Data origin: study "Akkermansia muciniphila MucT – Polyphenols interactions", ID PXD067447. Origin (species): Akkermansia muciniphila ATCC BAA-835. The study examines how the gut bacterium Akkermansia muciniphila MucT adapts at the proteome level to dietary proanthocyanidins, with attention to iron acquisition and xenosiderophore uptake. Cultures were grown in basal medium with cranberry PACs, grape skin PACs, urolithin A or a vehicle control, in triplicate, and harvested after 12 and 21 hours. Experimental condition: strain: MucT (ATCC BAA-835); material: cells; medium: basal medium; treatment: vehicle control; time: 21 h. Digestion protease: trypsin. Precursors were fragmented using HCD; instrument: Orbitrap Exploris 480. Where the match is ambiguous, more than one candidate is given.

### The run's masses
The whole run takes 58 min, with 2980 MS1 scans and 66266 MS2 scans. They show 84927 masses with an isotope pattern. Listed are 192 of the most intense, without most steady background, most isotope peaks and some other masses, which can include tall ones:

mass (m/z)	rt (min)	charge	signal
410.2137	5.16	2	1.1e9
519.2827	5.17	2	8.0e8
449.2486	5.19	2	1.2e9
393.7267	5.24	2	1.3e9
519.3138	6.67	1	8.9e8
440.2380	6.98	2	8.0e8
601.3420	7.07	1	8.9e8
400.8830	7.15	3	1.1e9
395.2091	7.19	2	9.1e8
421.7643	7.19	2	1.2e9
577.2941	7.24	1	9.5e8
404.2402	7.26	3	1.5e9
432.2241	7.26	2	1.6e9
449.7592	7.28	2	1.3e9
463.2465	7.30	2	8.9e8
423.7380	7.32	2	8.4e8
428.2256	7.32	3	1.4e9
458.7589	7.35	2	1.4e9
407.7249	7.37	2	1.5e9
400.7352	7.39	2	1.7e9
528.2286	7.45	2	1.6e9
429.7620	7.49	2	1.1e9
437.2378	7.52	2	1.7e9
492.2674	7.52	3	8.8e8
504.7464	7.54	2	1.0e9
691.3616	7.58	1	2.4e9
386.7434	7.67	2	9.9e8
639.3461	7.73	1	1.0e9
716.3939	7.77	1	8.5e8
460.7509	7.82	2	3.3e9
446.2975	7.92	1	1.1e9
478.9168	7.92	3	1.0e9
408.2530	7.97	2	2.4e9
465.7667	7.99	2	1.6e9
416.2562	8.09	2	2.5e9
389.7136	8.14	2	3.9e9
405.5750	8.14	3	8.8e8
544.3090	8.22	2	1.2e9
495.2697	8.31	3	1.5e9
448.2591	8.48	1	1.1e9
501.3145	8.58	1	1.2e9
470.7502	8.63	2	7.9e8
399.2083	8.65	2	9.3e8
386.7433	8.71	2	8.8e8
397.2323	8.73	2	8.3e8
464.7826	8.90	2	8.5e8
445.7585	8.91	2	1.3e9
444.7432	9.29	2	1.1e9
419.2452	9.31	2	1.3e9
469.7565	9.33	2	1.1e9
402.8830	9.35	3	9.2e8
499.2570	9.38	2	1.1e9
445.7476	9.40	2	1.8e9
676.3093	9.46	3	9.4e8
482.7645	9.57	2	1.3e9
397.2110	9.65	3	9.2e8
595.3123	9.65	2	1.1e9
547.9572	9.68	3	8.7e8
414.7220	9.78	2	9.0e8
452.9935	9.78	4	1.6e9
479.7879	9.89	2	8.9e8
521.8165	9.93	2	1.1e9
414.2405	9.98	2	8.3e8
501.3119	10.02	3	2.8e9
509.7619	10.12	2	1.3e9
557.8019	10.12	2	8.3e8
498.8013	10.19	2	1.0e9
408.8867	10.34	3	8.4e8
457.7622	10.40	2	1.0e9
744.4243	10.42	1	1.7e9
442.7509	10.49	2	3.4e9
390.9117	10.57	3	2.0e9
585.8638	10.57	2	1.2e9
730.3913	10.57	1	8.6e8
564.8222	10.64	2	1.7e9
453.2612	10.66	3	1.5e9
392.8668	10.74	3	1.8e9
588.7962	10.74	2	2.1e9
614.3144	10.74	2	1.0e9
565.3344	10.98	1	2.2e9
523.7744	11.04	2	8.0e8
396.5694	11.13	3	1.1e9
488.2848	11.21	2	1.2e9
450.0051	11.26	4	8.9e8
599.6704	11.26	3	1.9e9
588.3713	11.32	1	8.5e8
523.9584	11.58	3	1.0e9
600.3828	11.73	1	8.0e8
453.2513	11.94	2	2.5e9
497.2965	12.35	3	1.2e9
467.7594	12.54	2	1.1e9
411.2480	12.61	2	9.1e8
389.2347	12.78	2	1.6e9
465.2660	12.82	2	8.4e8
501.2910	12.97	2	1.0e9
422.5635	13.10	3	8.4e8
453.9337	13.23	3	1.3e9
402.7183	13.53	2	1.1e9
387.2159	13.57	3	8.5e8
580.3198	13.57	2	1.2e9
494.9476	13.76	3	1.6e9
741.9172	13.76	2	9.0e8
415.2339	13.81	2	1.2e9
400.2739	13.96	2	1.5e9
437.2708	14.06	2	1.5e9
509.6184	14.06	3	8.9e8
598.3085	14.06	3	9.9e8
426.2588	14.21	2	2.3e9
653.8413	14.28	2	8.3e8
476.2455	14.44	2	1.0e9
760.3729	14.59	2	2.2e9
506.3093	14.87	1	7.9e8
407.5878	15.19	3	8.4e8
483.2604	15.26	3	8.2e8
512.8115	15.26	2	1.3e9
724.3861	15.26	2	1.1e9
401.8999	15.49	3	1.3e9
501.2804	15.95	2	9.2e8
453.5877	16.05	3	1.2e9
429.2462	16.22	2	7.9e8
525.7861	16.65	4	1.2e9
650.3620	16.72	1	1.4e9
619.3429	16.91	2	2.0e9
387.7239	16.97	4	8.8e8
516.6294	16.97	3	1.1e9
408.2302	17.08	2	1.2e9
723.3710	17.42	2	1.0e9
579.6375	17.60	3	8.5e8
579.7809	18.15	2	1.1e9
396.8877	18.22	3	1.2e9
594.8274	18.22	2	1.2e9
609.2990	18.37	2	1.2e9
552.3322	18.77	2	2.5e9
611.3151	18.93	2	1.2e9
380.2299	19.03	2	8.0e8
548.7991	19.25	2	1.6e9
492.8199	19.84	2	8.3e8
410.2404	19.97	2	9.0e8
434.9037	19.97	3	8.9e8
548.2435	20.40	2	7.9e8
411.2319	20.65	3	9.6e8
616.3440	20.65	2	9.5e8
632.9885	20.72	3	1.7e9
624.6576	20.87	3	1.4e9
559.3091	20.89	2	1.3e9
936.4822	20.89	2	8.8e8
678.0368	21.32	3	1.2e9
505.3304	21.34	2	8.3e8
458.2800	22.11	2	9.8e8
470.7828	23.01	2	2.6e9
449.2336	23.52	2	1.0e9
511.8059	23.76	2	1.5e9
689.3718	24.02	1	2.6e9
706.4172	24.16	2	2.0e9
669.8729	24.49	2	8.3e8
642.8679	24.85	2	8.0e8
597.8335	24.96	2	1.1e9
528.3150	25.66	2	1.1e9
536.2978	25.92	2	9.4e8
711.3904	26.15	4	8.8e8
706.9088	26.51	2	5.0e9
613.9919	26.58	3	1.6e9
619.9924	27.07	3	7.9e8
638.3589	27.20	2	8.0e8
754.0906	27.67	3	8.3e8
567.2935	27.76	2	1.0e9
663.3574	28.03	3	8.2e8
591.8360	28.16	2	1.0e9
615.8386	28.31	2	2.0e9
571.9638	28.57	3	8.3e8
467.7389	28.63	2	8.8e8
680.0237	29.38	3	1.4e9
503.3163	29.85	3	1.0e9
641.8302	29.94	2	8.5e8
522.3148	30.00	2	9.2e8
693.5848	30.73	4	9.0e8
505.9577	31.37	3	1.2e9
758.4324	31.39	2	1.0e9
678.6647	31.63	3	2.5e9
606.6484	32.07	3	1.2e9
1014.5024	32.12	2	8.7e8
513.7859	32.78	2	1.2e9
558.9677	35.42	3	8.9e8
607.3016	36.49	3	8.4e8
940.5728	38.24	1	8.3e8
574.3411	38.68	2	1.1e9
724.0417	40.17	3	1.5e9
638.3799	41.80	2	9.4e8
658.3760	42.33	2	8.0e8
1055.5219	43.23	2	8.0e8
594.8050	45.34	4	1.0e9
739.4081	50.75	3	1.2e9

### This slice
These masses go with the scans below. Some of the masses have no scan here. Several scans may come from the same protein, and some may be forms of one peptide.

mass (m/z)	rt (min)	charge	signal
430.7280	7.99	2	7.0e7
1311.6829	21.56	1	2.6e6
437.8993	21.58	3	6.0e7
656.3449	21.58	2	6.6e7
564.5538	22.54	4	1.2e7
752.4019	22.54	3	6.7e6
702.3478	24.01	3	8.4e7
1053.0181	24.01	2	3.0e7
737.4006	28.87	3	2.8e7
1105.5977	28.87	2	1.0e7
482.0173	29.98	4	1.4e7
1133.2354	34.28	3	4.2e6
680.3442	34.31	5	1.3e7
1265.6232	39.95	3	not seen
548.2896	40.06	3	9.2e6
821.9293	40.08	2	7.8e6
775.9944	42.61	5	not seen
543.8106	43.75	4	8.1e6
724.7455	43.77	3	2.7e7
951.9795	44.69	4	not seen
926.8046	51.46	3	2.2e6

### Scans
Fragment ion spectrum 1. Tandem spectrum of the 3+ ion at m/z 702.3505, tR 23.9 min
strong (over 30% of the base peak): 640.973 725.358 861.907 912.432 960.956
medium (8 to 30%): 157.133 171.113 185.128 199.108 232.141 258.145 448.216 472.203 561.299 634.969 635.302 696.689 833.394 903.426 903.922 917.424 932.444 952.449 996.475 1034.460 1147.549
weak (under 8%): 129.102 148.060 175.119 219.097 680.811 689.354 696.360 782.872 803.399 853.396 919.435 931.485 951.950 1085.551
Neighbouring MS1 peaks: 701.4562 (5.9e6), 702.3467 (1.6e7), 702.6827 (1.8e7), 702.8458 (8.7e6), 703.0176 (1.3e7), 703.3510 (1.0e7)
Fragment matches: 175.12 (y(1)+) | 232.14 (y(2)+) | 448.22 (y(4)+) | 561.30 (y(5)+) | 689.35 (y(6)+) | 803.40 (y(7)+) | 932.44 (y(8)+) | 725.36 (y(12)++) | 782.87 (y(13)++) | 833.39 (y(14)++) | 861.91 (y(15)++) | 912.43 (y(16)++) | 960.96 (y(17)++) | 640.97 (y(17)+++) | 996.48 (y(18)++) | 185.13 (b(2)+) | 853.40 (y(15)-NH3++) | 903.43 (y(16)-H2O++) | 903.92 (y(16)-NH3++) | 951.95 (y(17)-H2O++) | 952.45 (y(17)-NH3++) | 157.13 (a(2)+) | 171.11 (int. PT-CO) | 199.11 (int. PT) | 472.20 (int. PTGTD)
Best candidate: IAPTGTDVRFDENQISEGR - secure

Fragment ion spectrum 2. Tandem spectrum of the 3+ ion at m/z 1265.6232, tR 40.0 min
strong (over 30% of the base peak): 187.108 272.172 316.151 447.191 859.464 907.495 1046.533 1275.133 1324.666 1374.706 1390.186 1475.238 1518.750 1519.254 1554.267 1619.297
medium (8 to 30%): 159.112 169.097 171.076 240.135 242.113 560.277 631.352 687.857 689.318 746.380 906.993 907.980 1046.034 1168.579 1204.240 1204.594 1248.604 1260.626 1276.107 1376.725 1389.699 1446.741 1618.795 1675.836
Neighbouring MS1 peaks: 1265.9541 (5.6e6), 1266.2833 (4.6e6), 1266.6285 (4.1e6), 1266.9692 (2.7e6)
Fragment matches: 272.17 (y(2)+) | 906.99 (y(16)++) | 1046.03 (y(18)++) | 187.11 (b(2)+) | 316.15 (b(3)+) | 447.19 (b(4)+) | 560.28 (b(5)+) | 689.32 (b(6)+) | 169.10 (b(2)-H2O+) | 159.11 (a(2)+) | 907.50 (y(16)++ iso1) | 1046.53 (y(18)++ iso1)
Best candidate: SVEMLEASGLMVNVEDYDNKVGFSERANVPIEPR - probable

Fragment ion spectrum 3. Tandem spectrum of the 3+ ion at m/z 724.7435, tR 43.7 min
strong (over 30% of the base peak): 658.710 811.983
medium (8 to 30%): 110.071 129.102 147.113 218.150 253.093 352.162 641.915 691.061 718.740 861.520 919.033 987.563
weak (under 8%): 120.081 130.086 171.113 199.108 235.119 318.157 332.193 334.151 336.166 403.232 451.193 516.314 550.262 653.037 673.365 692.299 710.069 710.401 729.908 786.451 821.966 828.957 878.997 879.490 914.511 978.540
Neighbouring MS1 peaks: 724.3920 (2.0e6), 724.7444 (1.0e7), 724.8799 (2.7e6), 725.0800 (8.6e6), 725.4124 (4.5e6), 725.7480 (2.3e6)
Fragment matches: 147.11 (y(1)+) | 218.15 (y(2)+) | 332.19 (y(3)+) | 403.23 (y(4)+) | 516.31 (y(5)+) | 641.92 (y(12)++) | 811.98 (y(15)++) | 861.52 (y(16)++) | 919.03 (y(17)++) | 987.56 (y(18)++) | 658.71 (y(18)+++) | 691.06 (y(19)+++) | 199.11 (b(2)+) | 336.17 (b(3)+) | 451.19 (b(4)+) | 550.26 (b(5)+) | 828.96 (b(15)++) | 129.10 (y(1)-H2O+) | 130.09 (y(1)-NH3+) | 318.16 (b(3)-H2O+) | 171.11 (a(2)+) | 718.74 (precursor-H2O+++) | 235.12 (int. PH) | 253.09 (int. HD) | 352.16 (int. HDV) | 110.07 (Imm-H)
Best candidate: TPHDVPQDILSRLAILANAK - secure

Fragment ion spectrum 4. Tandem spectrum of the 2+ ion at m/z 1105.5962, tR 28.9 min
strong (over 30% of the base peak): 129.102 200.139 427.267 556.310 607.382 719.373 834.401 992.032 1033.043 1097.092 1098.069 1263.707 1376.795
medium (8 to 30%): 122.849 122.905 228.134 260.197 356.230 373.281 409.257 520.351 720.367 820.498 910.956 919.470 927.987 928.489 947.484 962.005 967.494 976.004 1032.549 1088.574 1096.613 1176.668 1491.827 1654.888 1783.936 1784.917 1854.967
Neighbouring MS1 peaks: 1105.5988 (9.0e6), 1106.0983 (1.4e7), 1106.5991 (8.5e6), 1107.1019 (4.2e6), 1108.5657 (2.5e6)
Fragment matches: 260.20 (y(2)+) | 373.28 (y(3)+) | 520.35 (y(4)+) | 607.38 (y(5)+) | 820.50 (y(7)+) | 1176.67 (y(10)+) | 1263.71 (y(11)+) | 1376.80 (y(12)+) | 1491.83 (y(13)+) | 1654.89 (y(14)+) | 1783.94 (y(15)+) | 1854.97 (y(16)+) | 927.99 (y(16)++) | 992.03 (y(17)++) | 228.13 (b(2)+) | 356.23 (b(3)+) | 427.27 (b(4)+) | 556.31 (b(5)+) | 719.37 (b(6)+) | 834.40 (b(7)+) | 947.48 (b(8)+) | 976.00 (b(17)++) | 1032.55 (b(18)++) | 129.10 (y(1)-H2O+) | 409.26 (b(4)-H2O+) | 910.96 (b(16)-NH3++) | 967.49 (b(17)-NH3++) | 200.14 (a(2)+) | 1097.09 (precursor-NH3++) | 928.49 (y(16)++ iso1) | 1033.04 (b(18)++ iso1)
Best candidate: NLKAEYDLSNNKNVSFILK - secure

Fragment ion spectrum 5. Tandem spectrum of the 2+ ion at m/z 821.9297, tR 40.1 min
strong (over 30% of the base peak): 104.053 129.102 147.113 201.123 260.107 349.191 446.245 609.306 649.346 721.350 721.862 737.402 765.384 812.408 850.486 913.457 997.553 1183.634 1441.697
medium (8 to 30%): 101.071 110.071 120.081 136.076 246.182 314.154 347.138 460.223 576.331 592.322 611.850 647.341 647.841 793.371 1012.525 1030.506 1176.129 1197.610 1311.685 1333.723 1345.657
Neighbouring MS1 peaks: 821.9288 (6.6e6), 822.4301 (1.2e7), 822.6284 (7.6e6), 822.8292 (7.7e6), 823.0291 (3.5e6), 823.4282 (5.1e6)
Fragment matches: 147.11 (y(1)+) | 246.18 (y(2)+) | 349.19 (y(3)+) | 446.25 (y(4)+) | 609.31 (y(5)+) | 737.40 (y(6)+) | 850.49 (y(7)+) | 997.55 (y(8)+) | 1183.63 (y(9)+) | 592.32 (y(9)++) | 1311.69 (y(10)+) | 765.38 (y(12)++) | 201.12 (b(2)+) | 460.22 (b(4)+) | 793.37 (b(6)+) | 1197.61 (b(9)+) | 647.84 (b(10)++) | 129.10 (y(1)-H2O+) | 314.15 (b(3)-H2O+) | 260.11 (int. MQ) | 347.14 (int. SMQ) | 101.07 (Imm-Q) | 104.05 (Imm-M) | 120.08 (Imm-F) | 136.08 (Imm-Y)
Best candidate: LSMQWFLKYPCVK - secure
Probable second peptide in the scan: LDGKRPVLASNAVGGESALRLMDMLAPGGSMVTYGAMSRK, 5+, precursor 822.23. Ions: 649.35 (y(6)+) | 812.41 (y(7)+) | 913.46 (y(8)+) | 1012.53 (y(9)+) | 1441.70 (y(14)+)

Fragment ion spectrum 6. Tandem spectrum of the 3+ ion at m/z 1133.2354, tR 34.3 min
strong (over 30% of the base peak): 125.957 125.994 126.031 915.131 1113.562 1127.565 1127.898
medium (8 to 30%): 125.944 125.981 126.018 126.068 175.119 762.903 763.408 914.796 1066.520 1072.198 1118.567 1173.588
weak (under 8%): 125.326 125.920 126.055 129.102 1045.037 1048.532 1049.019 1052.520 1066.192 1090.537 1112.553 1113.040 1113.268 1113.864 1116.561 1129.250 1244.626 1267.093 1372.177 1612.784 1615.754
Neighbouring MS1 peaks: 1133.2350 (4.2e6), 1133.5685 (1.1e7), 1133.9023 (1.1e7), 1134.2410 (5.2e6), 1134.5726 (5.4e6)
Fragment matches: 175.12 (y(1)+) | 762.90 (y(13)++) | 1048.53 (y(18)++) | 1113.04 (y(19)++) | 1173.59 (b(11)+) | 1267.09 (b(23)++) | 1127.57 (precursor-NH3+++) | 763.41 (y(13)++ iso1) | 1127.90 (precursor-NH3+++ iso1)
Best candidate: IAPTGTDVRFDENQISEGRNFANKLYNATR - uncertain

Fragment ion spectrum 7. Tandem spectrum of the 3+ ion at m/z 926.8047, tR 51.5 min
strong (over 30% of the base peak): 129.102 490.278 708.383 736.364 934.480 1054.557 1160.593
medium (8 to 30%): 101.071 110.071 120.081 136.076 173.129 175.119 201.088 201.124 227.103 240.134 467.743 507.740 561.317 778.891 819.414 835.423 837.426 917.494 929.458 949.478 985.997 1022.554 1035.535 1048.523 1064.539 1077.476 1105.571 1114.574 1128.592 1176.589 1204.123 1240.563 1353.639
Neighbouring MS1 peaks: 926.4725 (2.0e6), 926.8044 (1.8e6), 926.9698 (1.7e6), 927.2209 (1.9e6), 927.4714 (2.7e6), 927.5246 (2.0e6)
Fragment matches: 175.12 (y(1)+) | 778.89 (y(14)++) | 835.42 (y(15)++) | 949.48 (y(17)++) | 1054.56 (y(19)++) | 1160.59 (y(21)++) | 1204.12 (y(22)++) | 201.12 (b(2)+) | 1022.55 (y(19)-CH4SO++) | 1128.59 (y(21)-CH4SO++) | 240.13 (b(3)-H2O+) | 173.13 (a(2)+) | 120.08 (Imm-F) | 136.08 (Imm-Y)
Best candidate: SLGNSPDPLDLIANYGADGLRFGLM[Oxidation]R - probable
Probable second peptide in the scan: TDSRYLPEDYLGKVYGIVGTVAEQNPEFAPFAR, 4+, precursor 926.47. Ions: 490.28 (y(4)+) | 561.32 (y(5)+) | 708.38 (y(6)+) | 736.36 (b(6)+) | 837.43 (y(7)+) | 934.48 (y(8)+) | 1048.52 (y(9)+) | 1176.59 (y(10)+) | 1353.64 (b(11)+)

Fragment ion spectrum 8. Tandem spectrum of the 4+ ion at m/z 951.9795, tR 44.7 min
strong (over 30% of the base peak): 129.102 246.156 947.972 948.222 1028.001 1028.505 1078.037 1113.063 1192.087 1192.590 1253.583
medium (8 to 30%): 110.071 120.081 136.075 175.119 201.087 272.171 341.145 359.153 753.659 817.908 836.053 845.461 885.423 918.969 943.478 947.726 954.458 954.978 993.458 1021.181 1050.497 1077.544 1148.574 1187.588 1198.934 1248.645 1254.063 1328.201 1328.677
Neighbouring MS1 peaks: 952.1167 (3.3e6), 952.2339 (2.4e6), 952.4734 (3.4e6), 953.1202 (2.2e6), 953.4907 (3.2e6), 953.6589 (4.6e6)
Fragment matches: 175.12 (y(1)+) | 246.16 (y(2)+) | 993.46 (y(17)++) | 845.46 (b(15)-NH3++) | 947.73 (precursor-NH3++++) | 110.07 (Imm-H) | 120.08 (Imm-F) | 947.97 (precursor-NH3++++ iso1) | 948.22 (precursor-NH3++++ iso2)
Best candidate: KFNLEIIDILTPDGHINCPEVPELHGMDRFDAR - uncertain

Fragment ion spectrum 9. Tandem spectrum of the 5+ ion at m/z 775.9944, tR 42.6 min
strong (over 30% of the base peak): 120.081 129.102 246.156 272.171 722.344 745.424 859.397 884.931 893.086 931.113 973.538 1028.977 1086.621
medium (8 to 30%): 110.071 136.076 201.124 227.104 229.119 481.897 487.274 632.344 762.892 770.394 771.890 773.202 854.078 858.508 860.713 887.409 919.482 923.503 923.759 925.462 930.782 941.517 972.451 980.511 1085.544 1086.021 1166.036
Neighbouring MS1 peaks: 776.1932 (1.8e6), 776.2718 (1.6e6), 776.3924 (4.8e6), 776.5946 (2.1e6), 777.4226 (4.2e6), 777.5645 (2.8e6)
Fragment matches: 246.16 (y(2)+) | 722.34 (y(12)++) | 481.90 (y(12)+++) | 771.89 (y(13)++) | 884.93 (y(15)++) | 1028.98 (y(17)++) | 859.40 (y(22)+++) | 893.09 (y(23)+++) | 930.78 (y(24)+++) | 632.34 (b(5)+) | 745.42 (b(6)+) | 858.51 (b(7)+) | 973.54 (b(8)+) | 487.27 (b(8)++) | 1086.62 (b(9)+) | 201.12 (int. ID-CO) | 227.10 (int. PE) | 229.12 (int. ID) | 110.07 (Imm-H) | 120.08 (Imm-F) | 931.11 (y(24)+++ iso1)
Best candidate: KFNLEIIDILTPDGHINC[Propionamide]PEVPELHGMDRFDAR - uncertain

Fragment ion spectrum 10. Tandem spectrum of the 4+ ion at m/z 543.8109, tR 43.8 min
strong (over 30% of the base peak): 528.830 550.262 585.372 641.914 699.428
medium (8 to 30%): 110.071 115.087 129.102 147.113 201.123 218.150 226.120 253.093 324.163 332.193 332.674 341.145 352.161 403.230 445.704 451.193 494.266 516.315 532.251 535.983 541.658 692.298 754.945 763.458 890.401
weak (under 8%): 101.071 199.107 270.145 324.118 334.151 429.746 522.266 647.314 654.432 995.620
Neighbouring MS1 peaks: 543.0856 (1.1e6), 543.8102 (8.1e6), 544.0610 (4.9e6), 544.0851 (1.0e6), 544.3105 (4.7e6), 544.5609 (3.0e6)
The same neutral mass as scan 3, at another charge and at about the same time. The peaks in common include scan 3's b(4)+, b(5)+, y(1)+, y(2)+, y(3)+, y(4)+, y(5)+ and y(12)++.
Fragment matches: 147.11 (y(1)+) | 218.15 (y(2)+) | 332.19 (y(3)+) | 403.23 (y(4)+) | 516.32 (y(5)+) | 528.83 (y(10)++) | 585.37 (y(11)++) | 641.91 (y(12)++) | 699.43 (y(13)++) | 763.46 (y(14)++) | 541.66 (y(15)+++) | 199.11 (b(2)+) | 451.19 (b(4)+) | 550.26 (b(5)+) | 647.31 (b(6)+) | 324.16 (b(6)++) | 890.40 (b(8)+) | 445.70 (b(8)++) | 129.10 (y(1)-H2O+) | 201.12 (y(2)-NH3+) | 754.95 (y(14)-NH3++) | 532.25 (b(5)-H2O+) | 522.27 (a(5)+) | 226.12 (int. PQ) | 253.09 (int. HD) | 341.15 (int. PQD) | 352.16 (int. HDV) | 101.07 (Imm-Q) | 110.07 (Imm-H)
Best candidate: TPHDVPQDILSRLAILANAK - secure

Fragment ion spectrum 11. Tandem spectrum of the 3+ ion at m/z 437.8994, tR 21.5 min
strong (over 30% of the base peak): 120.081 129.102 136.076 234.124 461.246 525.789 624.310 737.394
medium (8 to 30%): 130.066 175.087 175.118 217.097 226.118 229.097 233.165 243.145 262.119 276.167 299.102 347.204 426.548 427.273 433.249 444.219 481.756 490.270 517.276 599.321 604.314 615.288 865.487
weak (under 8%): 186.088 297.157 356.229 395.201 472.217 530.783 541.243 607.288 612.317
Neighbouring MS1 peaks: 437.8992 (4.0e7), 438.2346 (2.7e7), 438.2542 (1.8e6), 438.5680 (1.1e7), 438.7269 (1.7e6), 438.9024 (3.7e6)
Fragment matches: 175.12 (y(1)+) | 276.17 (y(2)+) | 347.20 (y(3)+) | 461.25 (y(4)+) | 624.31 (y(5)+) | 737.39 (y(6)+) | 865.49 (y(7)+) | 433.25 (y(7)++) | 490.27 (y(8)++) | 525.79 (y(9)++) | 599.32 (y(10)++) | 262.12 (b(2)+) | 444.22 (y(4)-NH3+) | 607.29 (y(5)-NH3+) | 481.76 (y(8)-NH3++) | 517.28 (y(9)-NH3++) | 234.12 (a(2)+) | 186.09 (int. AN) | 243.15 (int. NK) | 356.23 (int. NKL) | 120.08 (Imm-F) | 136.08 (Imm-Y)
Best candidate: NFANKLYNATR - secure

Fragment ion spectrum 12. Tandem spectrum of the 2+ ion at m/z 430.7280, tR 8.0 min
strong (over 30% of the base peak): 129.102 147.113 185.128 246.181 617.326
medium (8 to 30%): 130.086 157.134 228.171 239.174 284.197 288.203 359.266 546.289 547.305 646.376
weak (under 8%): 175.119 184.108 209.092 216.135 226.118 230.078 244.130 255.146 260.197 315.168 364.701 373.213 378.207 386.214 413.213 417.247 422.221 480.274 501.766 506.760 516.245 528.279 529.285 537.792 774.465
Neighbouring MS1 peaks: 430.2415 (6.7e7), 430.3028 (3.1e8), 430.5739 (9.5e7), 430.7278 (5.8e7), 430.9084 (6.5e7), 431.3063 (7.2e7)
Fragment matches: 175.12 (y(1)+) | 288.20 (y(2)+) | 417.25 (y(3)+) | 546.29 (y(4)+) | 617.33 (y(5)+) | 373.21 (y(6)++) | 244.13 (b(2)+) | 315.17 (b(3)+) | 528.28 (y(4)-H2O+) | 364.70 (y(6)-NH3++) | 226.12 (b(2)-H2O+) | 216.14 (a(2)+)
Best candidate: DKAEELR - uncertain; DKAEEIR - uncertain
The sequence fits with Ile and with Leu.

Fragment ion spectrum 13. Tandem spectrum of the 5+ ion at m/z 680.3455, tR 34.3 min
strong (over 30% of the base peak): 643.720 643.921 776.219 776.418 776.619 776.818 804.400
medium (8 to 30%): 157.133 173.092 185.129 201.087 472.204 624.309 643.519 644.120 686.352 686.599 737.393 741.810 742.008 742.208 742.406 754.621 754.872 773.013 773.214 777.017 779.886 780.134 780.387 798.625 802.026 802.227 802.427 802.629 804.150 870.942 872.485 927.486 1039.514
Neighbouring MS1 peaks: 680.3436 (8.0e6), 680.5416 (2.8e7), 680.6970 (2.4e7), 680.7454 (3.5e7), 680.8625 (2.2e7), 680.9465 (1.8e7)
Fragment matches: 624.31 (y(5)+) | 737.39 (y(6)+) | 870.94 (y(15)++) | 927.49 (y(16)++) | 1039.51 (y(27)+++) | 643.52 (y(28)^5) | 185.13 (b(2)+) | 157.13 (a(2)+) | 643.72 (y(28)^5 iso1) | 643.92 (y(28)^5 iso2) | 644.12 (y(28)^5 iso3)
Best candidate: IAPTGTDVRFDENQISEGRNFANKLYNATR - uncertain

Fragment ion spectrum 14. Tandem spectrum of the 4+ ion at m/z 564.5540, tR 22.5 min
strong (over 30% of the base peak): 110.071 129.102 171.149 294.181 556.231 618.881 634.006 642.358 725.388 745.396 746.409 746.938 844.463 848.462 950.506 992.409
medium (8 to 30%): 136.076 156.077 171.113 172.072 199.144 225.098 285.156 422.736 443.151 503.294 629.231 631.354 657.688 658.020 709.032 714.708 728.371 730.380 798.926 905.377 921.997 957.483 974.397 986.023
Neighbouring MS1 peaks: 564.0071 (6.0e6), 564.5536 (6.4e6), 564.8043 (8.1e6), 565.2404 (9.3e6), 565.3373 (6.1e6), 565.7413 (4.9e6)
Fragment matches: 503.29 (y(4)+) | 631.35 (y(5)+) | 745.40 (y(6)+) | 844.46 (y(7)+) | 422.74 (y(7)++) | 798.93 (y(14)++) | 848.46 (y(15)++) | 922.00 (y(16)++) | 950.51 (y(17)++) | 634.01 (y(17)+++) | 986.02 (y(18)++) | 657.69 (y(18)+++) | 714.71 (y(20)+++) | 171.11 (b(2)+) | 285.16 (b(3)+) | 728.37 (y(6)-NH3+) | 658.02 (y(18)+++ iso1)
Best candidate: LGNAGFVERAPAEVVNQEKAR - secure
Probable second peptide in the scan: HSYLWGDDH, 2+, precursor 565.24. Ions: 156.08 (y(1)+) | 225.10 (b(2)+) | 443.15 (y(4)+) | 629.23 (y(5)+) | 905.38 (y(7)+) | 974.40 (b(8)+) | 992.41 (y(8)+)

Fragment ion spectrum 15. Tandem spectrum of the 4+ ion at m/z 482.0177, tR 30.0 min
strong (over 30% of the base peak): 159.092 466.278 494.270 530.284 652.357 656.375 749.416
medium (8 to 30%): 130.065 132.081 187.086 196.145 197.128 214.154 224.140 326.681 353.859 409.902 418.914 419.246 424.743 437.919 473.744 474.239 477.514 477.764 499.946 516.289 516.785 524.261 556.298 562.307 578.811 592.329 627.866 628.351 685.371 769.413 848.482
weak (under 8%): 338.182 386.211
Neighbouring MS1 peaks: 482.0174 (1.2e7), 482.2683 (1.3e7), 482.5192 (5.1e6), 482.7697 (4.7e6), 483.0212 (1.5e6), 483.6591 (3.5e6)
Fragment matches: 466.28 (y(3)+) | 652.36 (y(4)+) | 326.68 (y(4)++) | 848.48 (y(6)+) | 424.74 (y(6)++) | 627.87 (y(9)++) | 418.91 (y(9)+++) | 656.38 (y(10)++) | 437.92 (y(10)+++) | 749.42 (y(11)++) | 499.95 (y(11)+++) | 224.14 (b(2)-H2O+) | 473.74 (b(7)-H2O++) | 474.24 (b(7)-NH3++) | 530.28 (b(8)-H2O++) | 578.81 (b(9)-H2O++) | 628.35 (b(10)-H2O++) | 214.15 (a(2)+) | 477.51 (precursor-H2O++++) | 477.76 (precursor-NH3++++) | 197.13 (int. PV) | 159.09 (Imm-W) | 419.25 (y(9)+++ iso1)
Best candidate: QLWWGHRIPVWYRK - probable

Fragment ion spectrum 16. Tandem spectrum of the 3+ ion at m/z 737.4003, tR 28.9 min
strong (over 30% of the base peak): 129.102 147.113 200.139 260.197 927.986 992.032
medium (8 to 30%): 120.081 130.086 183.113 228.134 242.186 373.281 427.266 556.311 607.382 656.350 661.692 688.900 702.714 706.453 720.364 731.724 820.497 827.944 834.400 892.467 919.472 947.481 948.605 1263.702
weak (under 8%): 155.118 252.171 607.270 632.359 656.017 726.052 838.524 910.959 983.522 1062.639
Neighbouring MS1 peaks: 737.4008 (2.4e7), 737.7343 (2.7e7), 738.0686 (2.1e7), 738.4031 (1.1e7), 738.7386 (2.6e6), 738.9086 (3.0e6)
The same neutral mass as scan 4, at another charge and at about the same time. Shared peaks include scan 4's b(8)+, y(2)+, y(3)+, y(5)+, y(7)+, y(11)+, y(16)++ and y(17)++.
Fragment matches: 147.11 (y(1)+) | 260.20 (y(2)+) | 373.28 (y(3)+) | 607.38 (y(5)+) | 706.45 (y(6)+) | 820.50 (y(7)+) | 1062.64 (y(9)+) | 1263.70 (y(11)+) | 632.36 (y(11)++) | 688.90 (y(12)++) | 827.94 (y(14)++) | 892.47 (y(15)++) | 927.99 (y(16)++) | 992.03 (y(17)++) | 661.69 (y(17)+++) | 228.13 (b(2)+) | 427.27 (b(4)+) | 556.31 (b(5)+) | 834.40 (b(7)+) | 947.48 (b(8)+) | 129.10 (y(1)-H2O+) | 130.09 (y(1)-NH3+) | 242.19 (y(2)-H2O+) | 983.52 (y(17)-NH3++) | 200.14 (a(2)+) | 731.72 (precursor-NH3+++) | 120.08 (Imm-F)
Best candidate: NLKAEYDLSNNKNVSFILK - secure

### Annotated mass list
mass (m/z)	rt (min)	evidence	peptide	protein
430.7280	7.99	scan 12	DKAEELR (I or L uncertain)	valS
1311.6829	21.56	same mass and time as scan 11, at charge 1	NFANKLYNATR	valS
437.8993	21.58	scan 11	NFANKLYNATR	valS
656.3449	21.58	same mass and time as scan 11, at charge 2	NFANKLYNATR	valS
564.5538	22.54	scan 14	LGNAGFVERAPAEVVNQEKAR	valS
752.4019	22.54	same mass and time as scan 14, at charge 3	LGNAGFVERAPAEVVNQEKAR	valS
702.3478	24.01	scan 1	IAPTGTDVRFDENQISEGR	valS
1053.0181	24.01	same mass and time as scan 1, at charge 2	IAPTGTDVRFDENQISEGR	valS
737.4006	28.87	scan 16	NLKAEYDLSNNKNVSFILK	valS
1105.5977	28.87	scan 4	NLKAEYDLSNNKNVSFILK	valS
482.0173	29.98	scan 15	QLWWGHRIPVWYRK	valS
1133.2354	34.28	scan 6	IAPTGTDVRFDENQISEGRNFANKLYNATR (uncertain)	valS, if the peptide is right
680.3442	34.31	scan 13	IAPTGTDVRFDENQISEGRNFANKLYNATR (uncertain)	valS, if the peptide is right
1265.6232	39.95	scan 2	SVEMLEASGLMVNVEDYDNKVGFSERANVPIEPR	valS
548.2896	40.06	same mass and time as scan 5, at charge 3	LSMQWFLKYPCVK	valS
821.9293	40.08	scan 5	LSMQWFLKYPCVK	valS
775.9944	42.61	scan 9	KFNLEIIDILTPDGHINC[Propionamide]PEVPELHGMDRFDAR (only a guess)	valS, if the peptide is right
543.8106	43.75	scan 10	TPHDVPQDILSRLAILANAK	valS
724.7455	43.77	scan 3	TPHDVPQDILSRLAILANAK	valS
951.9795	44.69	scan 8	KFNLEIIDILTPDGHINCPEVPELHGMDRFDAR (uncertain)	valS, if the peptide is right
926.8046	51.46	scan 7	SLGNSPDPLDLIANYGADGLRFGLM[Oxidation]R	valS

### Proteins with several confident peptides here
- Scans 1, 2, 3, 4, 5, 7, 10, 11, 12, 14, 15 and 16: 10 peptides of Valine--tRNA ligase (valS, B2UMS7). These scans cover residues 324-370, 407-427, 537-592, 754-792 and 851-871 of its 890 residues. Scans 6, 8, 9 and 13 may belong here too.